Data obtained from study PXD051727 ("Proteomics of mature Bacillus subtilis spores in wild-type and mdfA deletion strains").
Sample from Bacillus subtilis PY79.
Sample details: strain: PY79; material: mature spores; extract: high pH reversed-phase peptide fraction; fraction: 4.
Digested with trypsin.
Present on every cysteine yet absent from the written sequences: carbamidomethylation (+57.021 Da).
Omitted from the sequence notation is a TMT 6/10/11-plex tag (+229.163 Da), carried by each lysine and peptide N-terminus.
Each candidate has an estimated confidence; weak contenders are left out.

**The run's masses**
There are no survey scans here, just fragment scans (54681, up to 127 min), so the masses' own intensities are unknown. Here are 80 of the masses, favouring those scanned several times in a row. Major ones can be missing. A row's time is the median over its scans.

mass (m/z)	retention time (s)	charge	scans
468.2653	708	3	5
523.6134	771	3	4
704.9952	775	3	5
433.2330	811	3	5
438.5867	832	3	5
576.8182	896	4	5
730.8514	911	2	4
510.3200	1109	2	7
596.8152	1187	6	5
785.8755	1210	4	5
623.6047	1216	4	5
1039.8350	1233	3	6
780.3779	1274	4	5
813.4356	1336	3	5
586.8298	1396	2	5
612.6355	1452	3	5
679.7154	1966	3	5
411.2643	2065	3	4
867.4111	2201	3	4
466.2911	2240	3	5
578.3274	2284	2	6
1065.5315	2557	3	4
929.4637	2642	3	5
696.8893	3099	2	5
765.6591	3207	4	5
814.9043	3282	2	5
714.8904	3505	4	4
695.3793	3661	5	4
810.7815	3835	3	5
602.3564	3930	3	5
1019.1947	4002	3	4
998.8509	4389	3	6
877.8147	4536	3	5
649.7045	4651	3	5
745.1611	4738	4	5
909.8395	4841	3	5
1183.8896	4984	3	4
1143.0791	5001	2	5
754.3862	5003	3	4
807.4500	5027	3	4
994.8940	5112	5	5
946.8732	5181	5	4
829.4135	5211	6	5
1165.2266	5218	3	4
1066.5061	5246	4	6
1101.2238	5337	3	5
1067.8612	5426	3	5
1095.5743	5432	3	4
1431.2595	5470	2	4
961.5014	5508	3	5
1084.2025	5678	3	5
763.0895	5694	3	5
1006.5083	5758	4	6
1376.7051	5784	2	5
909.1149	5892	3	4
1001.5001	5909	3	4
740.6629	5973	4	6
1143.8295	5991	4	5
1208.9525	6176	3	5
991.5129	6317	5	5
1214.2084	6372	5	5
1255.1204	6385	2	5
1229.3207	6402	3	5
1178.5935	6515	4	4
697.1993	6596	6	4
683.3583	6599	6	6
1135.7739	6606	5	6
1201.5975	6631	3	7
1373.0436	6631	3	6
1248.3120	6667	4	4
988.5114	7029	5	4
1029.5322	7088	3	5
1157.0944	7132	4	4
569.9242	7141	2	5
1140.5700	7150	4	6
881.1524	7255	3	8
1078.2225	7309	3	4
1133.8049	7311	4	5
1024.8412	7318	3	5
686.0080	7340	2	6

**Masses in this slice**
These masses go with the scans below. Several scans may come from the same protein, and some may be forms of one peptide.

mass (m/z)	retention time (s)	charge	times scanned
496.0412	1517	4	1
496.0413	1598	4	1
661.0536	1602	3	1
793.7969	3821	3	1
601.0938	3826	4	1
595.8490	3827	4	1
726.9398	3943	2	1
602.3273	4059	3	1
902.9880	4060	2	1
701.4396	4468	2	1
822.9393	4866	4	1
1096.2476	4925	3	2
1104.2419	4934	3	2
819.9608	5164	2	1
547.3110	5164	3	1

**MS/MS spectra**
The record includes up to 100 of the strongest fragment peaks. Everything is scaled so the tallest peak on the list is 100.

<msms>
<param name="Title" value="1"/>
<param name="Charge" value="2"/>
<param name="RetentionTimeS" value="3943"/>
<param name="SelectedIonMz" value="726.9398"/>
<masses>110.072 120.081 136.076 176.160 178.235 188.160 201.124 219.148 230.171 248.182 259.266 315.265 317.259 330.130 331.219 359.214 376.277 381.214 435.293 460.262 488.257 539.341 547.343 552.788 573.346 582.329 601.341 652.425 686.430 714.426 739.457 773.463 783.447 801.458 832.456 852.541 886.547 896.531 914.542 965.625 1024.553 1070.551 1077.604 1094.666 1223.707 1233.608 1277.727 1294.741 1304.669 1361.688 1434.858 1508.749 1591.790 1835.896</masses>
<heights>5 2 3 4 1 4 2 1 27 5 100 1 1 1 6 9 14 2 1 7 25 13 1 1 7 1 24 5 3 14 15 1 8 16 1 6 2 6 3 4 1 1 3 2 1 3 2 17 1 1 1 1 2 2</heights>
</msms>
Assignment: EELISIYK
P(correct): 99%
Peaks accounted for: 230.171 (tag ion), 488.257 (b2+), 601.341 (b3+), 801.458 (b5+), 739.457 (y4+), 714.426 (b4+), 376.277 (y1+), 539.341 (y2+), 359.214 (b1+), 783.447 (b5-H2O+), 573.346 (a3+), 460.262 (a2+), 331.219 (a1+), 852.541 (y5+), 896.531 (b6-H2O+), 652.425 (y3+), 965.625 (y6+), 914.542 (b6+), 1077.604 (b7+), 686.430 (a4+), 136.076 (imm Y), 1094.666 (y7+), 886.547 (a6+), 201.124 (internal IS), 773.463 (a5+)

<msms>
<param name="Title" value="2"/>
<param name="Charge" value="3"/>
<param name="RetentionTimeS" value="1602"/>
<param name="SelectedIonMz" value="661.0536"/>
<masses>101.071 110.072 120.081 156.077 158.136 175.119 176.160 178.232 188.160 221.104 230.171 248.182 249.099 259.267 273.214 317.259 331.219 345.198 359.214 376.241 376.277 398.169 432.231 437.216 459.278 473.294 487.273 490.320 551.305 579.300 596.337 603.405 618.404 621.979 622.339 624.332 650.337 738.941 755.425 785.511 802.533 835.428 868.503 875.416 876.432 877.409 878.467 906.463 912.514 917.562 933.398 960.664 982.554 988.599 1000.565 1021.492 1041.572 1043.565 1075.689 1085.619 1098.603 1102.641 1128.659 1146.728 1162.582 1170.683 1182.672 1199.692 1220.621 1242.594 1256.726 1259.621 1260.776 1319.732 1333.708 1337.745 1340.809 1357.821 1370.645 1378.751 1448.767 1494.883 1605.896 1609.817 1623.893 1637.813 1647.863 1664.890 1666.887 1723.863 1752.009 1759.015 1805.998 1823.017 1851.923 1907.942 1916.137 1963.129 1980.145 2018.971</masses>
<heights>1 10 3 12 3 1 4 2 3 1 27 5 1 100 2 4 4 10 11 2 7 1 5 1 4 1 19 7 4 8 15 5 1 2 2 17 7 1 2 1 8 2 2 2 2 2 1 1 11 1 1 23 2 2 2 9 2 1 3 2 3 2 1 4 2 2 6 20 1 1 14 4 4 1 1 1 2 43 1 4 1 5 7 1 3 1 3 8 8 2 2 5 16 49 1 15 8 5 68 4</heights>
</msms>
Assignment: EQHPNADKLNK
P(correct): 99%
Peaks accounted for: 1357.821 (y8+), 230.171 (tag ion), 960.664 (y4+), 487.273 (b2+), 624.332 (b3+), 596.337 (a3+), 359.214 (b1+), 110.072 (imm H), 1021.492 (b7+), 376.277 (y1+), 490.320 (y2+), 1494.883 (y9+), 603.405 (y3+), 459.278 (a2+), 1260.776 (y7+), 1146.728 (y6+), 1378.751 (b8+), 331.219 (a1+), 1075.689 (y5+), 1340.809 (y8-NH3+), 835.428 (b5+), 755.425 (internal PNADK), 101.071 (imm Q), 473.294 (y2-NH3+), 878.467 (a6+), 906.463 (b6+), 398.169 (internal PNAD), 738.941 (y9-H2O++)

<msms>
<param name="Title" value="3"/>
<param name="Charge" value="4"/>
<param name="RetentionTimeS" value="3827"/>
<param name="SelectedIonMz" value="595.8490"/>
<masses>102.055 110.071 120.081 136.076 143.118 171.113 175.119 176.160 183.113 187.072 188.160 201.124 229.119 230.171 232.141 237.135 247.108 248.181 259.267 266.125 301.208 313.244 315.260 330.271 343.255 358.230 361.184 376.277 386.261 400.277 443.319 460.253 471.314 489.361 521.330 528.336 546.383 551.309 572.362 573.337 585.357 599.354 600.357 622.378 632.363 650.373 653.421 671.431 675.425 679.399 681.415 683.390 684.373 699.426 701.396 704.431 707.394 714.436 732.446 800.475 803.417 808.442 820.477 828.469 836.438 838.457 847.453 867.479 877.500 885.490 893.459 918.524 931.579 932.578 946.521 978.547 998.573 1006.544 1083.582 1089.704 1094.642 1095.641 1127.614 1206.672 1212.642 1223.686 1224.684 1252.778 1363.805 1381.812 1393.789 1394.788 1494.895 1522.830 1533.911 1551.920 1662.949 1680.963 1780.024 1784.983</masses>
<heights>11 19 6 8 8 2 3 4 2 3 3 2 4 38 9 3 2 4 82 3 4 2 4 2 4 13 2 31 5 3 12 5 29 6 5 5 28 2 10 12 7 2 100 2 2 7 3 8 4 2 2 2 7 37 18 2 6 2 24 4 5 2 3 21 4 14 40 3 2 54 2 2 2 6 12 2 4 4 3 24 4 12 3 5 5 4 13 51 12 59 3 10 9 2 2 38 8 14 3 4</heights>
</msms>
Assignment: AGIEVEGIEYKGEGIK at M+1
P(correct): 99%
Peaks accounted for: 600.357 (b4+), 1381.812 (y8+), 885.490 (b7+), 1252.778 (y7+), 1551.920 (y10+), 230.171 (tag ion), 699.426 (b5+), 376.277 (y1+), 471.314 (b3+), 546.383 (y3+), 1089.704 (y6+), 732.446 (y5+), 828.469 (b6+), 1680.963 (y11+), 358.230 (b2+), 1363.805 (y8-H2O+), 946.521 (y13-NH3++), 443.319 (a3+), 102.055 (imm E), 572.362 (a4+), 1494.895 (y9+), 143.118 (internal GI-CO), 136.076 (imm Y), 671.431 (a5+), 1662.949 (y11-H2O+), 650.373 (internal EYK), 707.394 (internal EYKG), 489.361 (y2+), 521.330 (internal YK), 301.208 (b1+), 675.425 (y4+), 800.475 (a6+), 998.573 (b8+), 229.119 (internal EV), 187.072 (internal EG), 867.479 (b7-H2O+), 1127.614 (b9+), 1780.024 (y12+), 681.415 (b5-H2O+), 714.436 (y5-H2O+), 201.124 (internal EV-CO), 1533.911 (y10-H2O+), 632.363 (internal EYK-H2O), 171.113 (internal GI)

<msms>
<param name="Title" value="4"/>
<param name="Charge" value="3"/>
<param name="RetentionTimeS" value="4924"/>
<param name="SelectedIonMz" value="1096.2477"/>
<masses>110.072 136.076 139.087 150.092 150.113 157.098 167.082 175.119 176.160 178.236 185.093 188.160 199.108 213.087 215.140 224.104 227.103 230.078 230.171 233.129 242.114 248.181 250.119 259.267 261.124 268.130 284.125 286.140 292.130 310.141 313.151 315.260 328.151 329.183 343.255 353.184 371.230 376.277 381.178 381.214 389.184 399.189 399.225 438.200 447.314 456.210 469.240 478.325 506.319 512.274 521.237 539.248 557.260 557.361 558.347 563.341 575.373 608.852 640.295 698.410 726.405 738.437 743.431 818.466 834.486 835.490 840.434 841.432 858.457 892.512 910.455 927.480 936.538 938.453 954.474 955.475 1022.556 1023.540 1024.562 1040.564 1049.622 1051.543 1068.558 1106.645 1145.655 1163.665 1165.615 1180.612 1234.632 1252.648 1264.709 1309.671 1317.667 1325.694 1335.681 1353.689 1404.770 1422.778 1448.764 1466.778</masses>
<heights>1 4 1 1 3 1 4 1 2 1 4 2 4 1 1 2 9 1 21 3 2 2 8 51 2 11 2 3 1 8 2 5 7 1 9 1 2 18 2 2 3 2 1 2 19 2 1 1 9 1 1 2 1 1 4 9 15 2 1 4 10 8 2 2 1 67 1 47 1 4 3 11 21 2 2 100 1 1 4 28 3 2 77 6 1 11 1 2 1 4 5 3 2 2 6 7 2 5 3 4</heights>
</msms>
Assignment: LYGYDNIPSTLPETAGTTGGLTPYQAK
P(correct): 99%
Peaks accounted for: 955.475 (b6+), 1068.558 (b7+), 835.490 (y5+), 841.432 (b5+), 1040.564 (a7+), 936.538 (y6+), 230.171 (tag ion), 447.314 (y2+), 376.277 (y1+), 575.373 (y3+), 1163.665 (y9+), 268.130 (internal PST-H2O), 927.480 (a6+), 726.405 (b4+), 343.255 (b1+), 563.341 (b3+), 506.319 (b2+), 227.103 (internal PE), 738.437 (y4+), 310.141 (internal PET-H2O), 328.151 (internal PET), 1353.689 (b10+), 1106.645 (y8+), 1335.681 (b10-H2O+), 1264.709 (y10+), 1422.778 (y12+), 315.260 (a1+), 199.108 (internal TP), 698.410 (a4+), 558.347 (y3-NH3+), 1252.648 (b9+), 1466.778 (b11+), 167.082 (internal PS-H2O), 136.076 (imm Y), 185.093 (internal PS), 1448.764 (b11-H2O+), 389.184 (internal PYQ), 1049.622 (y7+), 233.129 (internal PY-CO), 286.140 (internal PST), 261.124 (internal PY), 1325.694 (a10+), 938.453 (b6-NH3+), 818.466 (y5-NH3+), 399.189 (internal PETA), 1404.770 (y12-H2O+), 456.210 (internal PETAG), 292.130 (internal YQ), 478.325 (a2+), 329.183 (internal TGGL), 557.361 (y3-H2O+), 1234.632 (b9-H2O+), 1165.615 (b8+), 399.225 (internal IPST), 230.078 (internal DN), 215.140 (internal TL), 157.098 (internal PS-CO), 1145.655 (y9-H2O+), 557.260 (internal PETAGT)

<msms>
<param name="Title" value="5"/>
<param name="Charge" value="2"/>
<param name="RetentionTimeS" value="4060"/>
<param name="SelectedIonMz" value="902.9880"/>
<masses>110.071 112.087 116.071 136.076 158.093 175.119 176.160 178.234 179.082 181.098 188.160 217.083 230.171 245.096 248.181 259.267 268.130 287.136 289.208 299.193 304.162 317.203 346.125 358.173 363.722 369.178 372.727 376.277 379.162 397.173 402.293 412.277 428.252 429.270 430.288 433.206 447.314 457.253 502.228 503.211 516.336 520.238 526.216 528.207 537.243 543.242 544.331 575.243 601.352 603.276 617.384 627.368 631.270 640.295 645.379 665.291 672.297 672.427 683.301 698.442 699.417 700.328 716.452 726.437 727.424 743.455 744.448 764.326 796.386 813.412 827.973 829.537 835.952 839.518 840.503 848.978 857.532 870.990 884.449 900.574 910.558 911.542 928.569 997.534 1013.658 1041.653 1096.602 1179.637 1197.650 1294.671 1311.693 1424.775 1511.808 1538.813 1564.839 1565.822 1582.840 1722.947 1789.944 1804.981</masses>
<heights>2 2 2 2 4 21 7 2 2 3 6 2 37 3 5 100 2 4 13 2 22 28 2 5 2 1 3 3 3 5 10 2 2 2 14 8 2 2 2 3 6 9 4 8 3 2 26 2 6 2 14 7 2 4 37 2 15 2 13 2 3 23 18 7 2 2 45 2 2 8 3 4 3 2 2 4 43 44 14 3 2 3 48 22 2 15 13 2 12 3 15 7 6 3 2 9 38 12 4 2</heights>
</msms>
Assignment: SLNTVLALPM[+15.9949]SEER
P(correct): 99%
Peaks accounted for: 928.569 (b7+), 744.448 (b5+), 870.990 (prec-CH4SO++), 857.532 (b6+), 645.379 (b4+), 230.171 (tag ion), 317.203 (b1+), 544.331 (b3+), 700.328 (y6-CH4SO+), 304.162 (y2+), 997.534 (y9-CH4SO+), 175.119 (y1+), 716.452 (a5+), 1041.653 (b8+), 1311.693 (y12-CH4SO+), 430.288 (b2+), 884.449 (y8-CH4SO+), 617.384 (a4+), 289.208 (a1+), 1096.602 (y10-CH4SO+), 1197.650 (y11-CH4SO+), 402.293 (a2+), 520.238 (y4+), 813.412 (y7-CH4SO+), 433.206 (y3+), 627.368 (b4-H2O+), 1424.775 (y13-CH4SO+), 726.437 (b5-H2O+), 516.336 (a3+), 158.093 (y1-NH3+), 829.537 (a6+), 287.136 (y2-NH3+), 911.542 (b7-NH3+), 503.211 (y4-NH3+), 900.574 (a7+), 245.096 (internal PM[+15.9949]), 1013.658 (a8+), 217.083 (internal SE), 1804.981 (prec+), 840.503 (b6-NH3+), 412.277 (b2-H2O+), 727.424 (b5-NH3+), 346.125 (internal SEE), 910.558 (b7-H2O+), 502.228 (y4-H2O+), 428.252 (internal LNTV), 603.276 (y5-CH4SO+), 112.087 (imm R-NH3), 764.326 (y6+), 839.518 (b6-H2O+)

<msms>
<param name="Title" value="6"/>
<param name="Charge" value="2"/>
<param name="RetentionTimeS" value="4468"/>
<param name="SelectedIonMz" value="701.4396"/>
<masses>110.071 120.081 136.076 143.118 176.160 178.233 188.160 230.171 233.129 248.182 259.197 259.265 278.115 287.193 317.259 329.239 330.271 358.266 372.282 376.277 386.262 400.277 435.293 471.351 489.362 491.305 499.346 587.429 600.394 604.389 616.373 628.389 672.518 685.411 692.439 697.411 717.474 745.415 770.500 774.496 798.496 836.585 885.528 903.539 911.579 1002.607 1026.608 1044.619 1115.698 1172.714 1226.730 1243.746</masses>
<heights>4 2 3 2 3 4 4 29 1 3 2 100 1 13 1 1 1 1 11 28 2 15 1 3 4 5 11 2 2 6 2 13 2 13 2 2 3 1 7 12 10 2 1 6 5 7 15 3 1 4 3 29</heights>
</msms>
Assignment: GIVEGLLDK
P(correct): 99%
Peaks accounted for: 230.171 (tag ion), 376.277 (y1+), 1026.608 (b8+), 400.277 (b2+), 685.411 (b5+), 287.193 (b1+), 628.389 (b4+), 774.496 (y5+), 372.282 (a2+), 499.346 (b3+), 798.496 (b6+), 770.500 (a6+), 1002.607 (y7+), 903.539 (y6+), 604.389 (y3+), 911.579 (b7+), 491.305 (y2+), 471.351 (a3+), 717.474 (y4+), 600.394 (a4+), 259.197 (a1+), 692.439 (prec-H2O++), 885.528 (y6-H2O+), 1115.698 (y8+), 358.266 (y1-H2O+)

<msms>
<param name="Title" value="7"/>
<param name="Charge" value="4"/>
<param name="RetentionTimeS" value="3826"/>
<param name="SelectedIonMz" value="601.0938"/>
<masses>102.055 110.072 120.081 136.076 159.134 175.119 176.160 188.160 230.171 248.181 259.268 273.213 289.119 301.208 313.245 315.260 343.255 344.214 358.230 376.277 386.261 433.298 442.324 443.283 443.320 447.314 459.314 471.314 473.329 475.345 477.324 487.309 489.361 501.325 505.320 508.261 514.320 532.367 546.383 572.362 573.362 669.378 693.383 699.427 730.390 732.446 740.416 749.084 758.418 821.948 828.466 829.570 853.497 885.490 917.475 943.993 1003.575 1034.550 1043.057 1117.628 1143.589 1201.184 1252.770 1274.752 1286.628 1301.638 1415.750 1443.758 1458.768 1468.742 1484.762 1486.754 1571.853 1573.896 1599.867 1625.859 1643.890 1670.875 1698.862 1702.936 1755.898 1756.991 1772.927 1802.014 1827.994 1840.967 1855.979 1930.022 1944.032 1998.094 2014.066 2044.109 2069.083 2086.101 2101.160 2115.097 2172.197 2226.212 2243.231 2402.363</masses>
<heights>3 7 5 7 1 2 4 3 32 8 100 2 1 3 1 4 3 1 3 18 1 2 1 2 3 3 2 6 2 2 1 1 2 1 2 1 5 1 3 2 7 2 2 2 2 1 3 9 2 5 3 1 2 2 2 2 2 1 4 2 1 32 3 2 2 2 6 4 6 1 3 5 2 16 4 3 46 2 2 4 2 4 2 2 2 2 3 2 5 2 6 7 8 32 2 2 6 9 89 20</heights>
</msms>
Assignment: AGIEVEGIEYKGEGIK plus a sodium ion in place of a proton (+21.982 Da), site not determined
P(correct): 40%
Peaks accounted for: 1201.184 (prec++), 230.171 (tag ion), 376.277 (y1+), 1573.896 (y10+), 136.076 (imm Y), 471.314 (b3+), 1702.936 (y11+), 301.208 (b1+), 358.230 (b2+), 546.383 (y3+), 1855.979 (b13+), 828.466 (b6+), 1252.770 (y7+), 443.320 (a3+), 102.055 (imm E), 489.361 (y2+), 699.427 (b5+), 1802.014 (y12+), 273.213 (a1+), 1827.994 (a13+), 2101.160 (y15+), 885.490 (b7+), 732.446 (y5+)

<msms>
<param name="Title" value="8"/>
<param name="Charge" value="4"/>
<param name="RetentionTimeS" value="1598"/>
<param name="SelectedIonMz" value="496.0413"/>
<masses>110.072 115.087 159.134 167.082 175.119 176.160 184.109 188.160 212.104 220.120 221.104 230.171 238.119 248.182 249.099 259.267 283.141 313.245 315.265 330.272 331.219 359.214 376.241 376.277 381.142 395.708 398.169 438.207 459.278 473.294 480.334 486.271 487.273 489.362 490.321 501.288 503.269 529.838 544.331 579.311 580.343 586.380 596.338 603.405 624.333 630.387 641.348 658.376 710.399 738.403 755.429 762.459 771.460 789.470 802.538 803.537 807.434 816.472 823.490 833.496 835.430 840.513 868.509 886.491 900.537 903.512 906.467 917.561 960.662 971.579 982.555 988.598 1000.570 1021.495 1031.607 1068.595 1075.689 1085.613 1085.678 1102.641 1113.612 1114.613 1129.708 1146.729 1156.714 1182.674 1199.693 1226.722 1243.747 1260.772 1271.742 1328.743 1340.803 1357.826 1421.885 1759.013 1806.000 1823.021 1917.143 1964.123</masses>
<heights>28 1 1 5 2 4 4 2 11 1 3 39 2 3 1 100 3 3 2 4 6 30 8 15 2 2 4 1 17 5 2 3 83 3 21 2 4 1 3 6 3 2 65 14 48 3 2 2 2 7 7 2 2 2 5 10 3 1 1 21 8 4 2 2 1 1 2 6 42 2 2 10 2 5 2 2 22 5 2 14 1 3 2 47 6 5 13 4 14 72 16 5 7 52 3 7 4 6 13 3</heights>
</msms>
The same neutral mass as scan 2, in a different charge state and at about the same time. Recurring here: scan 2's y1+, y2+, y3+, y4+, y5+, y6+, y7+ and y8+.
Assignment: EQHPNADKLNK
P(correct): 99%
Peaks accounted for: 487.273 (b2+), 1260.772 (y7+), 596.338 (a3+), 1357.826 (y8+), 624.333 (b3+), 1146.729 (y6+), 960.662 (y4+), 230.171 (tag ion), 359.214 (b1+), 110.072 (imm H), 1075.689 (y5+), 490.321 (y2+), 459.278 (a2+), 376.277 (y1+), 1243.747 (y7-NH3+), 603.405 (y3+), 212.104 (internal PN), 835.430 (b5+), 1340.803 (y8-NH3+), 755.429 (internal PNADK), 331.219 (a1+), 473.294 (y2-NH3+), 1021.495 (b7+), 184.109 (internal PN-CO), 398.169 (internal PNAD), 283.141 (internal PNA), 544.331 (internal ADK), 807.434 (a5+), 658.376 (internal NADK), 1129.708 (y6-NH3+), 586.380 (y3-NH3+), 906.467 (b6+), 868.509 (internal PNADKL), 529.838 (y5-NH3++)

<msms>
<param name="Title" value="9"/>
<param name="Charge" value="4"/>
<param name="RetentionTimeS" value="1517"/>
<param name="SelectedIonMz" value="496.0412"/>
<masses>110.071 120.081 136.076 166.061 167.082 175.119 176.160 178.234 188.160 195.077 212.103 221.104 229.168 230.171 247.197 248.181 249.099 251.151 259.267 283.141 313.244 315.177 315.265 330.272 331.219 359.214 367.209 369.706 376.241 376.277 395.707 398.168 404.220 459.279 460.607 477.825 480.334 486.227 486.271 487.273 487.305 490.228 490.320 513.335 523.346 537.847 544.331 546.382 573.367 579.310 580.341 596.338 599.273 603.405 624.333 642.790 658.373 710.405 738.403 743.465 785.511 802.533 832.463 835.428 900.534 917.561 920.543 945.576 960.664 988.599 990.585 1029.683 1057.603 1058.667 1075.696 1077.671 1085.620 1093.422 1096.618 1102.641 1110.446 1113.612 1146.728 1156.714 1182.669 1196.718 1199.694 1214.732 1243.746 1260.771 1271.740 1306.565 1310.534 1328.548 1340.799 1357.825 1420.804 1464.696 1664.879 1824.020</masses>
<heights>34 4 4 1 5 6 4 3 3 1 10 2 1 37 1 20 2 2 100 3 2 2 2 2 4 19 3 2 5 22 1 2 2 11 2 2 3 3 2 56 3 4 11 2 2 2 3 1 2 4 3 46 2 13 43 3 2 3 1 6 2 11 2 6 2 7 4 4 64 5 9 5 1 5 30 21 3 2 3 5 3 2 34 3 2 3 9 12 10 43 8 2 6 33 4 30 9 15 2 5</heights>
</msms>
The same precursor as scan 8. Shared peaks include scan 8's y1+, y2+, y3+, y4+, y5+, y6+, y7+ and y8+.
Assignment: EQHPNADKLNK
P(correct): 99%
Peaks accounted for: 960.664 (y4+), 487.273 (b2+), 596.338 (a3+), 1260.771 (y7+), 624.333 (b3+), 230.171 (tag ion), 110.071 (imm H), 1146.728 (y6+), 1357.825 (y8+), 1075.696 (y5+), 376.277 (y1+), 359.214 (b1+), 603.405 (y3+), 490.320 (y2+), 459.279 (a2+), 212.103 (internal PN), 1243.746 (y7-NH3+), 835.428 (b5+), 1058.667 (y5-NH3+), 1340.799 (y8-NH3+), 331.219 (a1+), 283.141 (internal PNA), 544.331 (internal ADK), 398.168 (internal PNAD), 658.373 (internal NADK)

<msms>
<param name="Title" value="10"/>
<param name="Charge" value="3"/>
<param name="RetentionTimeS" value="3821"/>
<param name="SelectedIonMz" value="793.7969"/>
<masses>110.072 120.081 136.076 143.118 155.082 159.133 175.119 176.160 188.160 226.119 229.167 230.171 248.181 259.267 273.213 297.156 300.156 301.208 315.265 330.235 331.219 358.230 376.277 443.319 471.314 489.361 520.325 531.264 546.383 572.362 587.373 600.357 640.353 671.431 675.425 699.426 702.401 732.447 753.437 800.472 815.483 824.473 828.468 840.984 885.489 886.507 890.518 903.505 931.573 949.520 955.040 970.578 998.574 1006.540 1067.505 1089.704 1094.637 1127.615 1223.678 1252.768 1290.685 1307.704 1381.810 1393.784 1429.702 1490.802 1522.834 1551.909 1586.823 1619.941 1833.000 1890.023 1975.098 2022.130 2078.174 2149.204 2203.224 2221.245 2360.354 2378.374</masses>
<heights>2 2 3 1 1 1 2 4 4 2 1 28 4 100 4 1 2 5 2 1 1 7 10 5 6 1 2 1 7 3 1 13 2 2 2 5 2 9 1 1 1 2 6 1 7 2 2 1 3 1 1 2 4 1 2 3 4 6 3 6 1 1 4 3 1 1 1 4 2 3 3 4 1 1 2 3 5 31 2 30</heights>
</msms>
Assignment: AGIEVEGIEYKGEGIK
P(correct): 99%
Peaks accounted for: 230.171 (tag ion), 600.357 (b4+), 376.277 (y1+), 732.447 (y5+), 885.489 (b7+), 358.230 (b2+), 546.383 (y3+), 1252.768 (y7+), 471.314 (b3+), 828.468 (b6+), 1127.615 (b9+), 699.426 (b5+), 443.319 (a3+), 301.208 (b1+), 1551.909 (y10+), 273.213 (a1+), 1381.810 (y8+), 998.574 (b8+), 1089.704 (y6+), 136.076 (imm Y), 572.362 (a4+), 970.578 (a8+), 671.431 (a5+), 675.425 (y4+), 824.473 (b11++), 300.156 (internal GIE), 890.518 (y12++), 489.361 (y2+), 800.472 (a6+), 840.984 (y11++), 955.040 (y13++), 1290.685 (b10+), 330.235 (a2+)

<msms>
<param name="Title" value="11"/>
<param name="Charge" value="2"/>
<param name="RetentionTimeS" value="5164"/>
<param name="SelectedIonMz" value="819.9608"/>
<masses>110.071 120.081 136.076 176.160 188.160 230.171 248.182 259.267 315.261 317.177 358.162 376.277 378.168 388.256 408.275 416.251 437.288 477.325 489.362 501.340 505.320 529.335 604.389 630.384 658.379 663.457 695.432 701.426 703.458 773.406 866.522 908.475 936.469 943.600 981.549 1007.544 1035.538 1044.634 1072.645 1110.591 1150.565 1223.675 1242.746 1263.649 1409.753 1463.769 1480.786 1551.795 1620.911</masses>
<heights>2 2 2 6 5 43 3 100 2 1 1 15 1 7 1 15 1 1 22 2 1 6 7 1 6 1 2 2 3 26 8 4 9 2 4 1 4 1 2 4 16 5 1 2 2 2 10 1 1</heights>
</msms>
Assignment: WLEDYVDLK
P(correct): 99%
Peaks accounted for: 230.171 (tag ion), 773.406 (b4+), 489.362 (y2+), 1150.565 (b7+), 376.277 (y1+), 416.251 (b1+), 936.469 (b5+), 866.522 (y5+), 388.256 (a1+), 604.389 (y3+), 529.335 (b2+), 658.379 (b3+), 1223.675 (y8+), 1110.591 (y7+), 908.475 (a5+), 981.549 (y6+), 1035.538 (b6+), 703.458 (y4+), 136.076 (imm Y), 501.340 (a2+), 1263.649 (b8+), 358.162 (internal LED), 630.384 (a3+), 1007.544 (a6+), 378.168 (internal DYV)

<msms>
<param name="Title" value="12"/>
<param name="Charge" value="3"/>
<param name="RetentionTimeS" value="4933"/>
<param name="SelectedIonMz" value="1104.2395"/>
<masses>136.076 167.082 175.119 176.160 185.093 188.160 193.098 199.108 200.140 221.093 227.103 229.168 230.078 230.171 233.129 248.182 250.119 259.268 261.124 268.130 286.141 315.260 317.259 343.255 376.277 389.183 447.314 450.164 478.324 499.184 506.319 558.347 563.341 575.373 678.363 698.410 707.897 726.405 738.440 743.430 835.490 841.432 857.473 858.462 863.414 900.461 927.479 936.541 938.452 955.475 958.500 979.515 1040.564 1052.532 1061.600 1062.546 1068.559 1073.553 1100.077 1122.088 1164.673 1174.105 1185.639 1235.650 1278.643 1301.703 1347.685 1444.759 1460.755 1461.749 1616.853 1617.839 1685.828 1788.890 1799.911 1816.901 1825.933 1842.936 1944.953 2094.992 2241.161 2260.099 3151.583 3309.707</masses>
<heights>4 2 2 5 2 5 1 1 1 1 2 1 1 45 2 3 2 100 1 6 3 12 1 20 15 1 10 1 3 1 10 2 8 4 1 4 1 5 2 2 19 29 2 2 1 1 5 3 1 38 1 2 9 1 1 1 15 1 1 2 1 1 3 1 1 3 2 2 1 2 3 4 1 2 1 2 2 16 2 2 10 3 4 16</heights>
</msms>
Relative to scan 4, the neutral mass is about 23.98 Da heavier. The peaks in common include scan 4's b6+, b7+, y1+, y2+, y3+, y4+, y5+ and y6+.
Assignment: LYGYDNIPSTLPETAGTTGGLTPYQAK + an aluminium ion in place of three protons (+23.958 Da) (site open)
P(correct): 90%
Peaks accounted for: 230.171 (tag ion), 955.475 (b6+), 841.432 (b5+), 343.255 (b1+), 835.490 (y5+), 1068.559 (b7+), 376.277 (y1+), 315.260 (a1+), 506.319 (b2+), 447.314 (y2+), 1040.564 (a7+), 563.341 (b3+), 268.130 (internal PST-H2O), 927.479 (a6+), 726.405 (b4+), 136.076 (imm Y), 575.373 (y3+), 698.410 (a4+), 478.324 (a2+), 936.541 (y6+), 286.141 (internal PST), 558.347 (y3-NH3+), 167.082 (internal PS-H2O), 738.440 (y4+), 185.093 (internal PS), 979.515 (y17++), 233.129 (internal PY-CO), 499.184 (internal YGYD), 1235.650 (y22++), 938.452 (b6-NH3+), 389.183 (internal PYQ), 261.124 (internal PY), 230.078 (internal DN), 193.098 (internal YG-CO), 199.108 (internal TP), 450.164 (internal GYDN), 1073.553 (y19++), 221.093 (internal YG)

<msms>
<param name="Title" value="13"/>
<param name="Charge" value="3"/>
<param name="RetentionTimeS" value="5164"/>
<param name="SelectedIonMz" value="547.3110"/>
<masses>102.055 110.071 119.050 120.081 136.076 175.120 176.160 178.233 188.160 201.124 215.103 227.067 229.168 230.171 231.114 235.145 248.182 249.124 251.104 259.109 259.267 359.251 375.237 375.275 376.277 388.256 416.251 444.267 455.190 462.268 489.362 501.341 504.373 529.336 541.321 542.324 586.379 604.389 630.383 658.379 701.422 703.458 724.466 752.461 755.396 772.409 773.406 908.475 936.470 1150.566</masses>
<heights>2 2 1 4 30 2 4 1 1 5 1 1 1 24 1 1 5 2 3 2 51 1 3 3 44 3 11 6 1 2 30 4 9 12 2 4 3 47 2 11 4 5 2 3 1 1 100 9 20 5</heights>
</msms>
Assignment: WLEDYVDLK at M+1
P(correct): 99%
Peaks accounted for: 773.406 (b4+), 604.389 (y3+), 376.277 (y1+), 136.076 (imm Y), 489.362 (y2+), 230.171 (tag ion), 936.470 (b5+), 529.336 (b2+), 416.251 (b1+), 658.379 (b3+), 908.475 (a5+), 703.458 (y4+), 1150.566 (b7+), 501.341 (a2+), 586.379 (y3-H2O+), 388.256 (a1+), 630.383 (a3+), 102.055 (imm E), 755.396 (b4-H2O+), 215.103 (internal VD), 359.251 (y1-NH3+)

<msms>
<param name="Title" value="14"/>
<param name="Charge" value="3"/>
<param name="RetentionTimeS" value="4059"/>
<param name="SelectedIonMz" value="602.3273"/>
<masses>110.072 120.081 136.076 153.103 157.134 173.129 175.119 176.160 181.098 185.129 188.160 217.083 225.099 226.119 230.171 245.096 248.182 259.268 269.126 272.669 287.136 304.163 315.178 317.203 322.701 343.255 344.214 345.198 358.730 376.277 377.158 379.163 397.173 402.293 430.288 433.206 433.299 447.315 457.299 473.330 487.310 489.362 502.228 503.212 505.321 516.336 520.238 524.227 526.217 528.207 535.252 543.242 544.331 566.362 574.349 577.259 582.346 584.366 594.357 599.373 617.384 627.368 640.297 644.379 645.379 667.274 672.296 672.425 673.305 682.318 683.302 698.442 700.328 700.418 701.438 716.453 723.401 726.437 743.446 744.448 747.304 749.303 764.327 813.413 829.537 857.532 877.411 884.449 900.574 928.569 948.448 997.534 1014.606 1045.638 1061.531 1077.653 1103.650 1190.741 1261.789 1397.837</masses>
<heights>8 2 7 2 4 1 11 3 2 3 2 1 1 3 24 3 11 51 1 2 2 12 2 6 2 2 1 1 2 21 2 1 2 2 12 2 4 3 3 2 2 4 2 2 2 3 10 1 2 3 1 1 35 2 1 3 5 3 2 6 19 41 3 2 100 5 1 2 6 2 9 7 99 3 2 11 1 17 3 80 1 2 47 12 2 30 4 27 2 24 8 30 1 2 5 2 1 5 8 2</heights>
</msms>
Same neutral mass as scan 5, in a different charge state and at about the same time. The peaks in common include scan 5's b5+, b6+, b7+, y1+, y2+, y3+, y4+ and y6+.
Assignment: SLNTVLALPM[+15.9949]SEER
P(correct): 99%
Peaks accounted for: 645.379 (b4+), 700.328 (y6-CH4SO+), 744.448 (b5+), 764.327 (y6+), 627.368 (b4-H2O+), 544.331 (b3+), 997.534 (y9-CH4SO+), 857.532 (b6+), 884.449 (y8-CH4SO+), 230.171 (tag ion), 928.569 (b7+), 617.384 (a4+), 726.437 (b5-H2O+), 813.413 (y7-CH4SO+), 304.163 (y2+), 430.288 (b2+), 716.453 (a5+), 175.119 (y1+), 520.238 (y4+), 948.448 (y8+), 317.203 (b1+), 667.274 (y5+), 1061.531 (y9+), 877.411 (y7+), 157.134 (internal LA-CO), 245.096 (internal PM[+15.9949]), 185.129 (internal LA), 516.336 (a3+), 433.206 (y3+), 402.293 (a2+), 287.136 (y2-NH3+), 829.537 (a6+), 900.574 (a7+), 503.212 (y4-NH3+), 502.228 (y4-H2O+), 217.083 (internal SE), 747.304 (y6-NH3+)

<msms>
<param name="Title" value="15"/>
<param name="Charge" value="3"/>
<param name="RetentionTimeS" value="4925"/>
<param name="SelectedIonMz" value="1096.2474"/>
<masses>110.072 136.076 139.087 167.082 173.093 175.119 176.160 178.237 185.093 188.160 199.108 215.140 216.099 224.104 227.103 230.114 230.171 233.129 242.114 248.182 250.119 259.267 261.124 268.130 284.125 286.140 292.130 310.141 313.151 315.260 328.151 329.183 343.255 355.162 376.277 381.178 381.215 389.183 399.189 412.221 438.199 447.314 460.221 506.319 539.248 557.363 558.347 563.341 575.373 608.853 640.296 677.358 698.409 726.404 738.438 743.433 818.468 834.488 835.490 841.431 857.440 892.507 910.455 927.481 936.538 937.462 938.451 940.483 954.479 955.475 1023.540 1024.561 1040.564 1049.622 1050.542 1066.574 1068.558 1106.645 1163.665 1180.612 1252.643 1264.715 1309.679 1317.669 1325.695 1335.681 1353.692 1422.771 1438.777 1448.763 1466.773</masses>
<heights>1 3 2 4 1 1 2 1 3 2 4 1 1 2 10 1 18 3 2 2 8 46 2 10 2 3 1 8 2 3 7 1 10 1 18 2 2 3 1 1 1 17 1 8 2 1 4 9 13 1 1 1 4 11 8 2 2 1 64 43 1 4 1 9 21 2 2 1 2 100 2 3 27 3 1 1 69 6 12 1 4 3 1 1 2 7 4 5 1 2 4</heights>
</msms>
The same precursor as scan 4 and at about the same time. Shared peaks include that scan's y4+, y5+, y6+, y7+, y8+, y9+, y10+ and y12+.
Assignment: LYGYDNIPSTLPETAGTTGGLTPYQAK
P(correct): 99%
Peaks accounted for: 955.475 (b6+), 1068.558 (b7+), 835.490 (y5+), 841.431 (b5+), 1040.564 (a7+), 936.538 (y6+), 230.171 (tag ion), 376.277 (y1+), 447.314 (y2+), 575.373 (y3+), 1163.665 (y9+), 726.404 (b4+), 343.255 (b1+), 227.103 (internal PE), 268.130 (internal PST-H2O), 927.481 (a6+), 563.341 (b3+), 506.319 (b2+), 310.141 (internal PET-H2O), 738.438 (y4+), 328.151 (internal PET), 1335.681 (b10-H2O+), 1106.645 (y8+), 1422.771 (y12+), 1466.773 (b11+), 558.347 (y3-NH3+), 1353.692 (b10+), 199.108 (internal TP), 167.082 (internal PS-H2O), 698.409 (a4+), 1252.643 (b9+), 315.260 (a1+), 286.140 (internal PST), 1264.715 (y10+), 136.076 (imm Y), 233.129 (internal PY-CO), 185.093 (internal PS), 1049.622 (y7+), 389.183 (internal PYQ), 938.451 (b6-NH3+), 261.124 (internal PY), 818.468 (y5-NH3+), 1448.763 (b11-H2O+), 1325.695 (a10+), 937.462 (b6-H2O+), 399.189 (internal PETA), 1050.542 (b7-H2O+), 292.130 (internal YQ), 329.183 (internal TGGL), 216.099 (internal TGG), 1438.777 (a11+), 215.140 (internal TL), 173.093 (internal TA), 460.221 (internal PYQA), 412.221 (internal NIPS), 557.363 (y3-H2O+), 230.114 (internal TAG)

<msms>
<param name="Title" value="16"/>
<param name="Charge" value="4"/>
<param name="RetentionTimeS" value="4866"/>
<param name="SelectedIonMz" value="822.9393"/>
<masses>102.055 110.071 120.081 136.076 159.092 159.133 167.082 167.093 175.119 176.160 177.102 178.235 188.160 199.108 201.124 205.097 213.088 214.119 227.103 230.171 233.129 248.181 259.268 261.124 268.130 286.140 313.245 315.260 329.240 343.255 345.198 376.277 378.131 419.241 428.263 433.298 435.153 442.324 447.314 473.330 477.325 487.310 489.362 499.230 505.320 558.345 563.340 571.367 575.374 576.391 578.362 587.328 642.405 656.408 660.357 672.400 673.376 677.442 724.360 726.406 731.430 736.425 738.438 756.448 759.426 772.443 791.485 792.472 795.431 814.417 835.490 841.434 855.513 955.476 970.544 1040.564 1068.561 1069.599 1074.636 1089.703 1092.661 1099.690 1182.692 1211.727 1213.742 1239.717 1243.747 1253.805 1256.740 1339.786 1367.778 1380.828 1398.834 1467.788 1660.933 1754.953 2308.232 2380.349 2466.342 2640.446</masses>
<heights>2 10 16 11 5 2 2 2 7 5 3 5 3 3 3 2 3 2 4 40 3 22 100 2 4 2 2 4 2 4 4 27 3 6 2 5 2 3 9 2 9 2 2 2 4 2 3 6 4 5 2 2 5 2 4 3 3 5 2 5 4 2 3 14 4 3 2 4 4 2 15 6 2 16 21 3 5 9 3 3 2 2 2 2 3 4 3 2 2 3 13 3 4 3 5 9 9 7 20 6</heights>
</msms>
Assignment: LYGYDNIPSTLPETAGTTGGLTPYQAK at M+2
P(correct): 90%
Peaks accounted for: 230.171 (tag ion), 376.277 (y1+), 955.476 (b6+), 835.490 (y5+), 136.076 (imm Y), 447.314 (y2+), 841.434 (b5+), 1068.561 (b7+), 726.406 (b4+), 343.255 (b1+), 575.374 (y3+), 315.260 (a1+), 1040.564 (a7+), 738.438 (y4+), 563.340 (b3+), 558.345 (y3-NH3+), 102.055 (imm E)

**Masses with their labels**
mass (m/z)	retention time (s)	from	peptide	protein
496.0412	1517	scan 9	EQHPNADKLNK	pheT
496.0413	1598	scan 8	EQHPNADKLNK	pheT
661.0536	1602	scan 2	EQHPNADKLNK	pheT
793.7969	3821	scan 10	AGIEVEGIEYKGEGIK	pheT
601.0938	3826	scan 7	AGIEVEGIEYKGEGIK + a sodium ion in place of a proton (+21.982 Da) (site open) (only a guess)	pheT, if the peptide is right
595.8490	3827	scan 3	AGIEVEGIEYKGEGIK at M+1	pheT
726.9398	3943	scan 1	EELISIYK	pheT
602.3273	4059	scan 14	SLNTVLALPM[+15.9949]SEER	pheT
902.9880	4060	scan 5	SLNTVLALPM[+15.9949]SEER	pheT
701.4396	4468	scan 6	GIVEGLLDK	pheT
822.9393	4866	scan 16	LYGYDNIPSTLPETAGTTGGLTPYQAK at M+2	pheT
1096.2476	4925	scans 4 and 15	LYGYDNIPSTLPETAGTTGGLTPYQAK	pheT
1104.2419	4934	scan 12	LYGYDNIPSTLPETAGTTGGLTPYQAK with an aluminium ion in place of three protons (+23.958 Da); the site is not settled	pheT
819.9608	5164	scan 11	WLEDYVDLK	pheT
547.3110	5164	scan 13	WLEDYVDLK at M+1	pheT

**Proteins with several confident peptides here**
- Scans 1, 2, 3, 4, 5, 6, 8, 9, 10, 11, 12, 13, 14, 15 and 16: 7 peptides of Phenylalanine--tRNA ligase beta subunit (pheT, P17922). These scans cover residues 7-15, 29-44, 55-65, 432-439, 476-502, 537-550 and 627-635 of its 804 residues. Scan 7 may belong here too.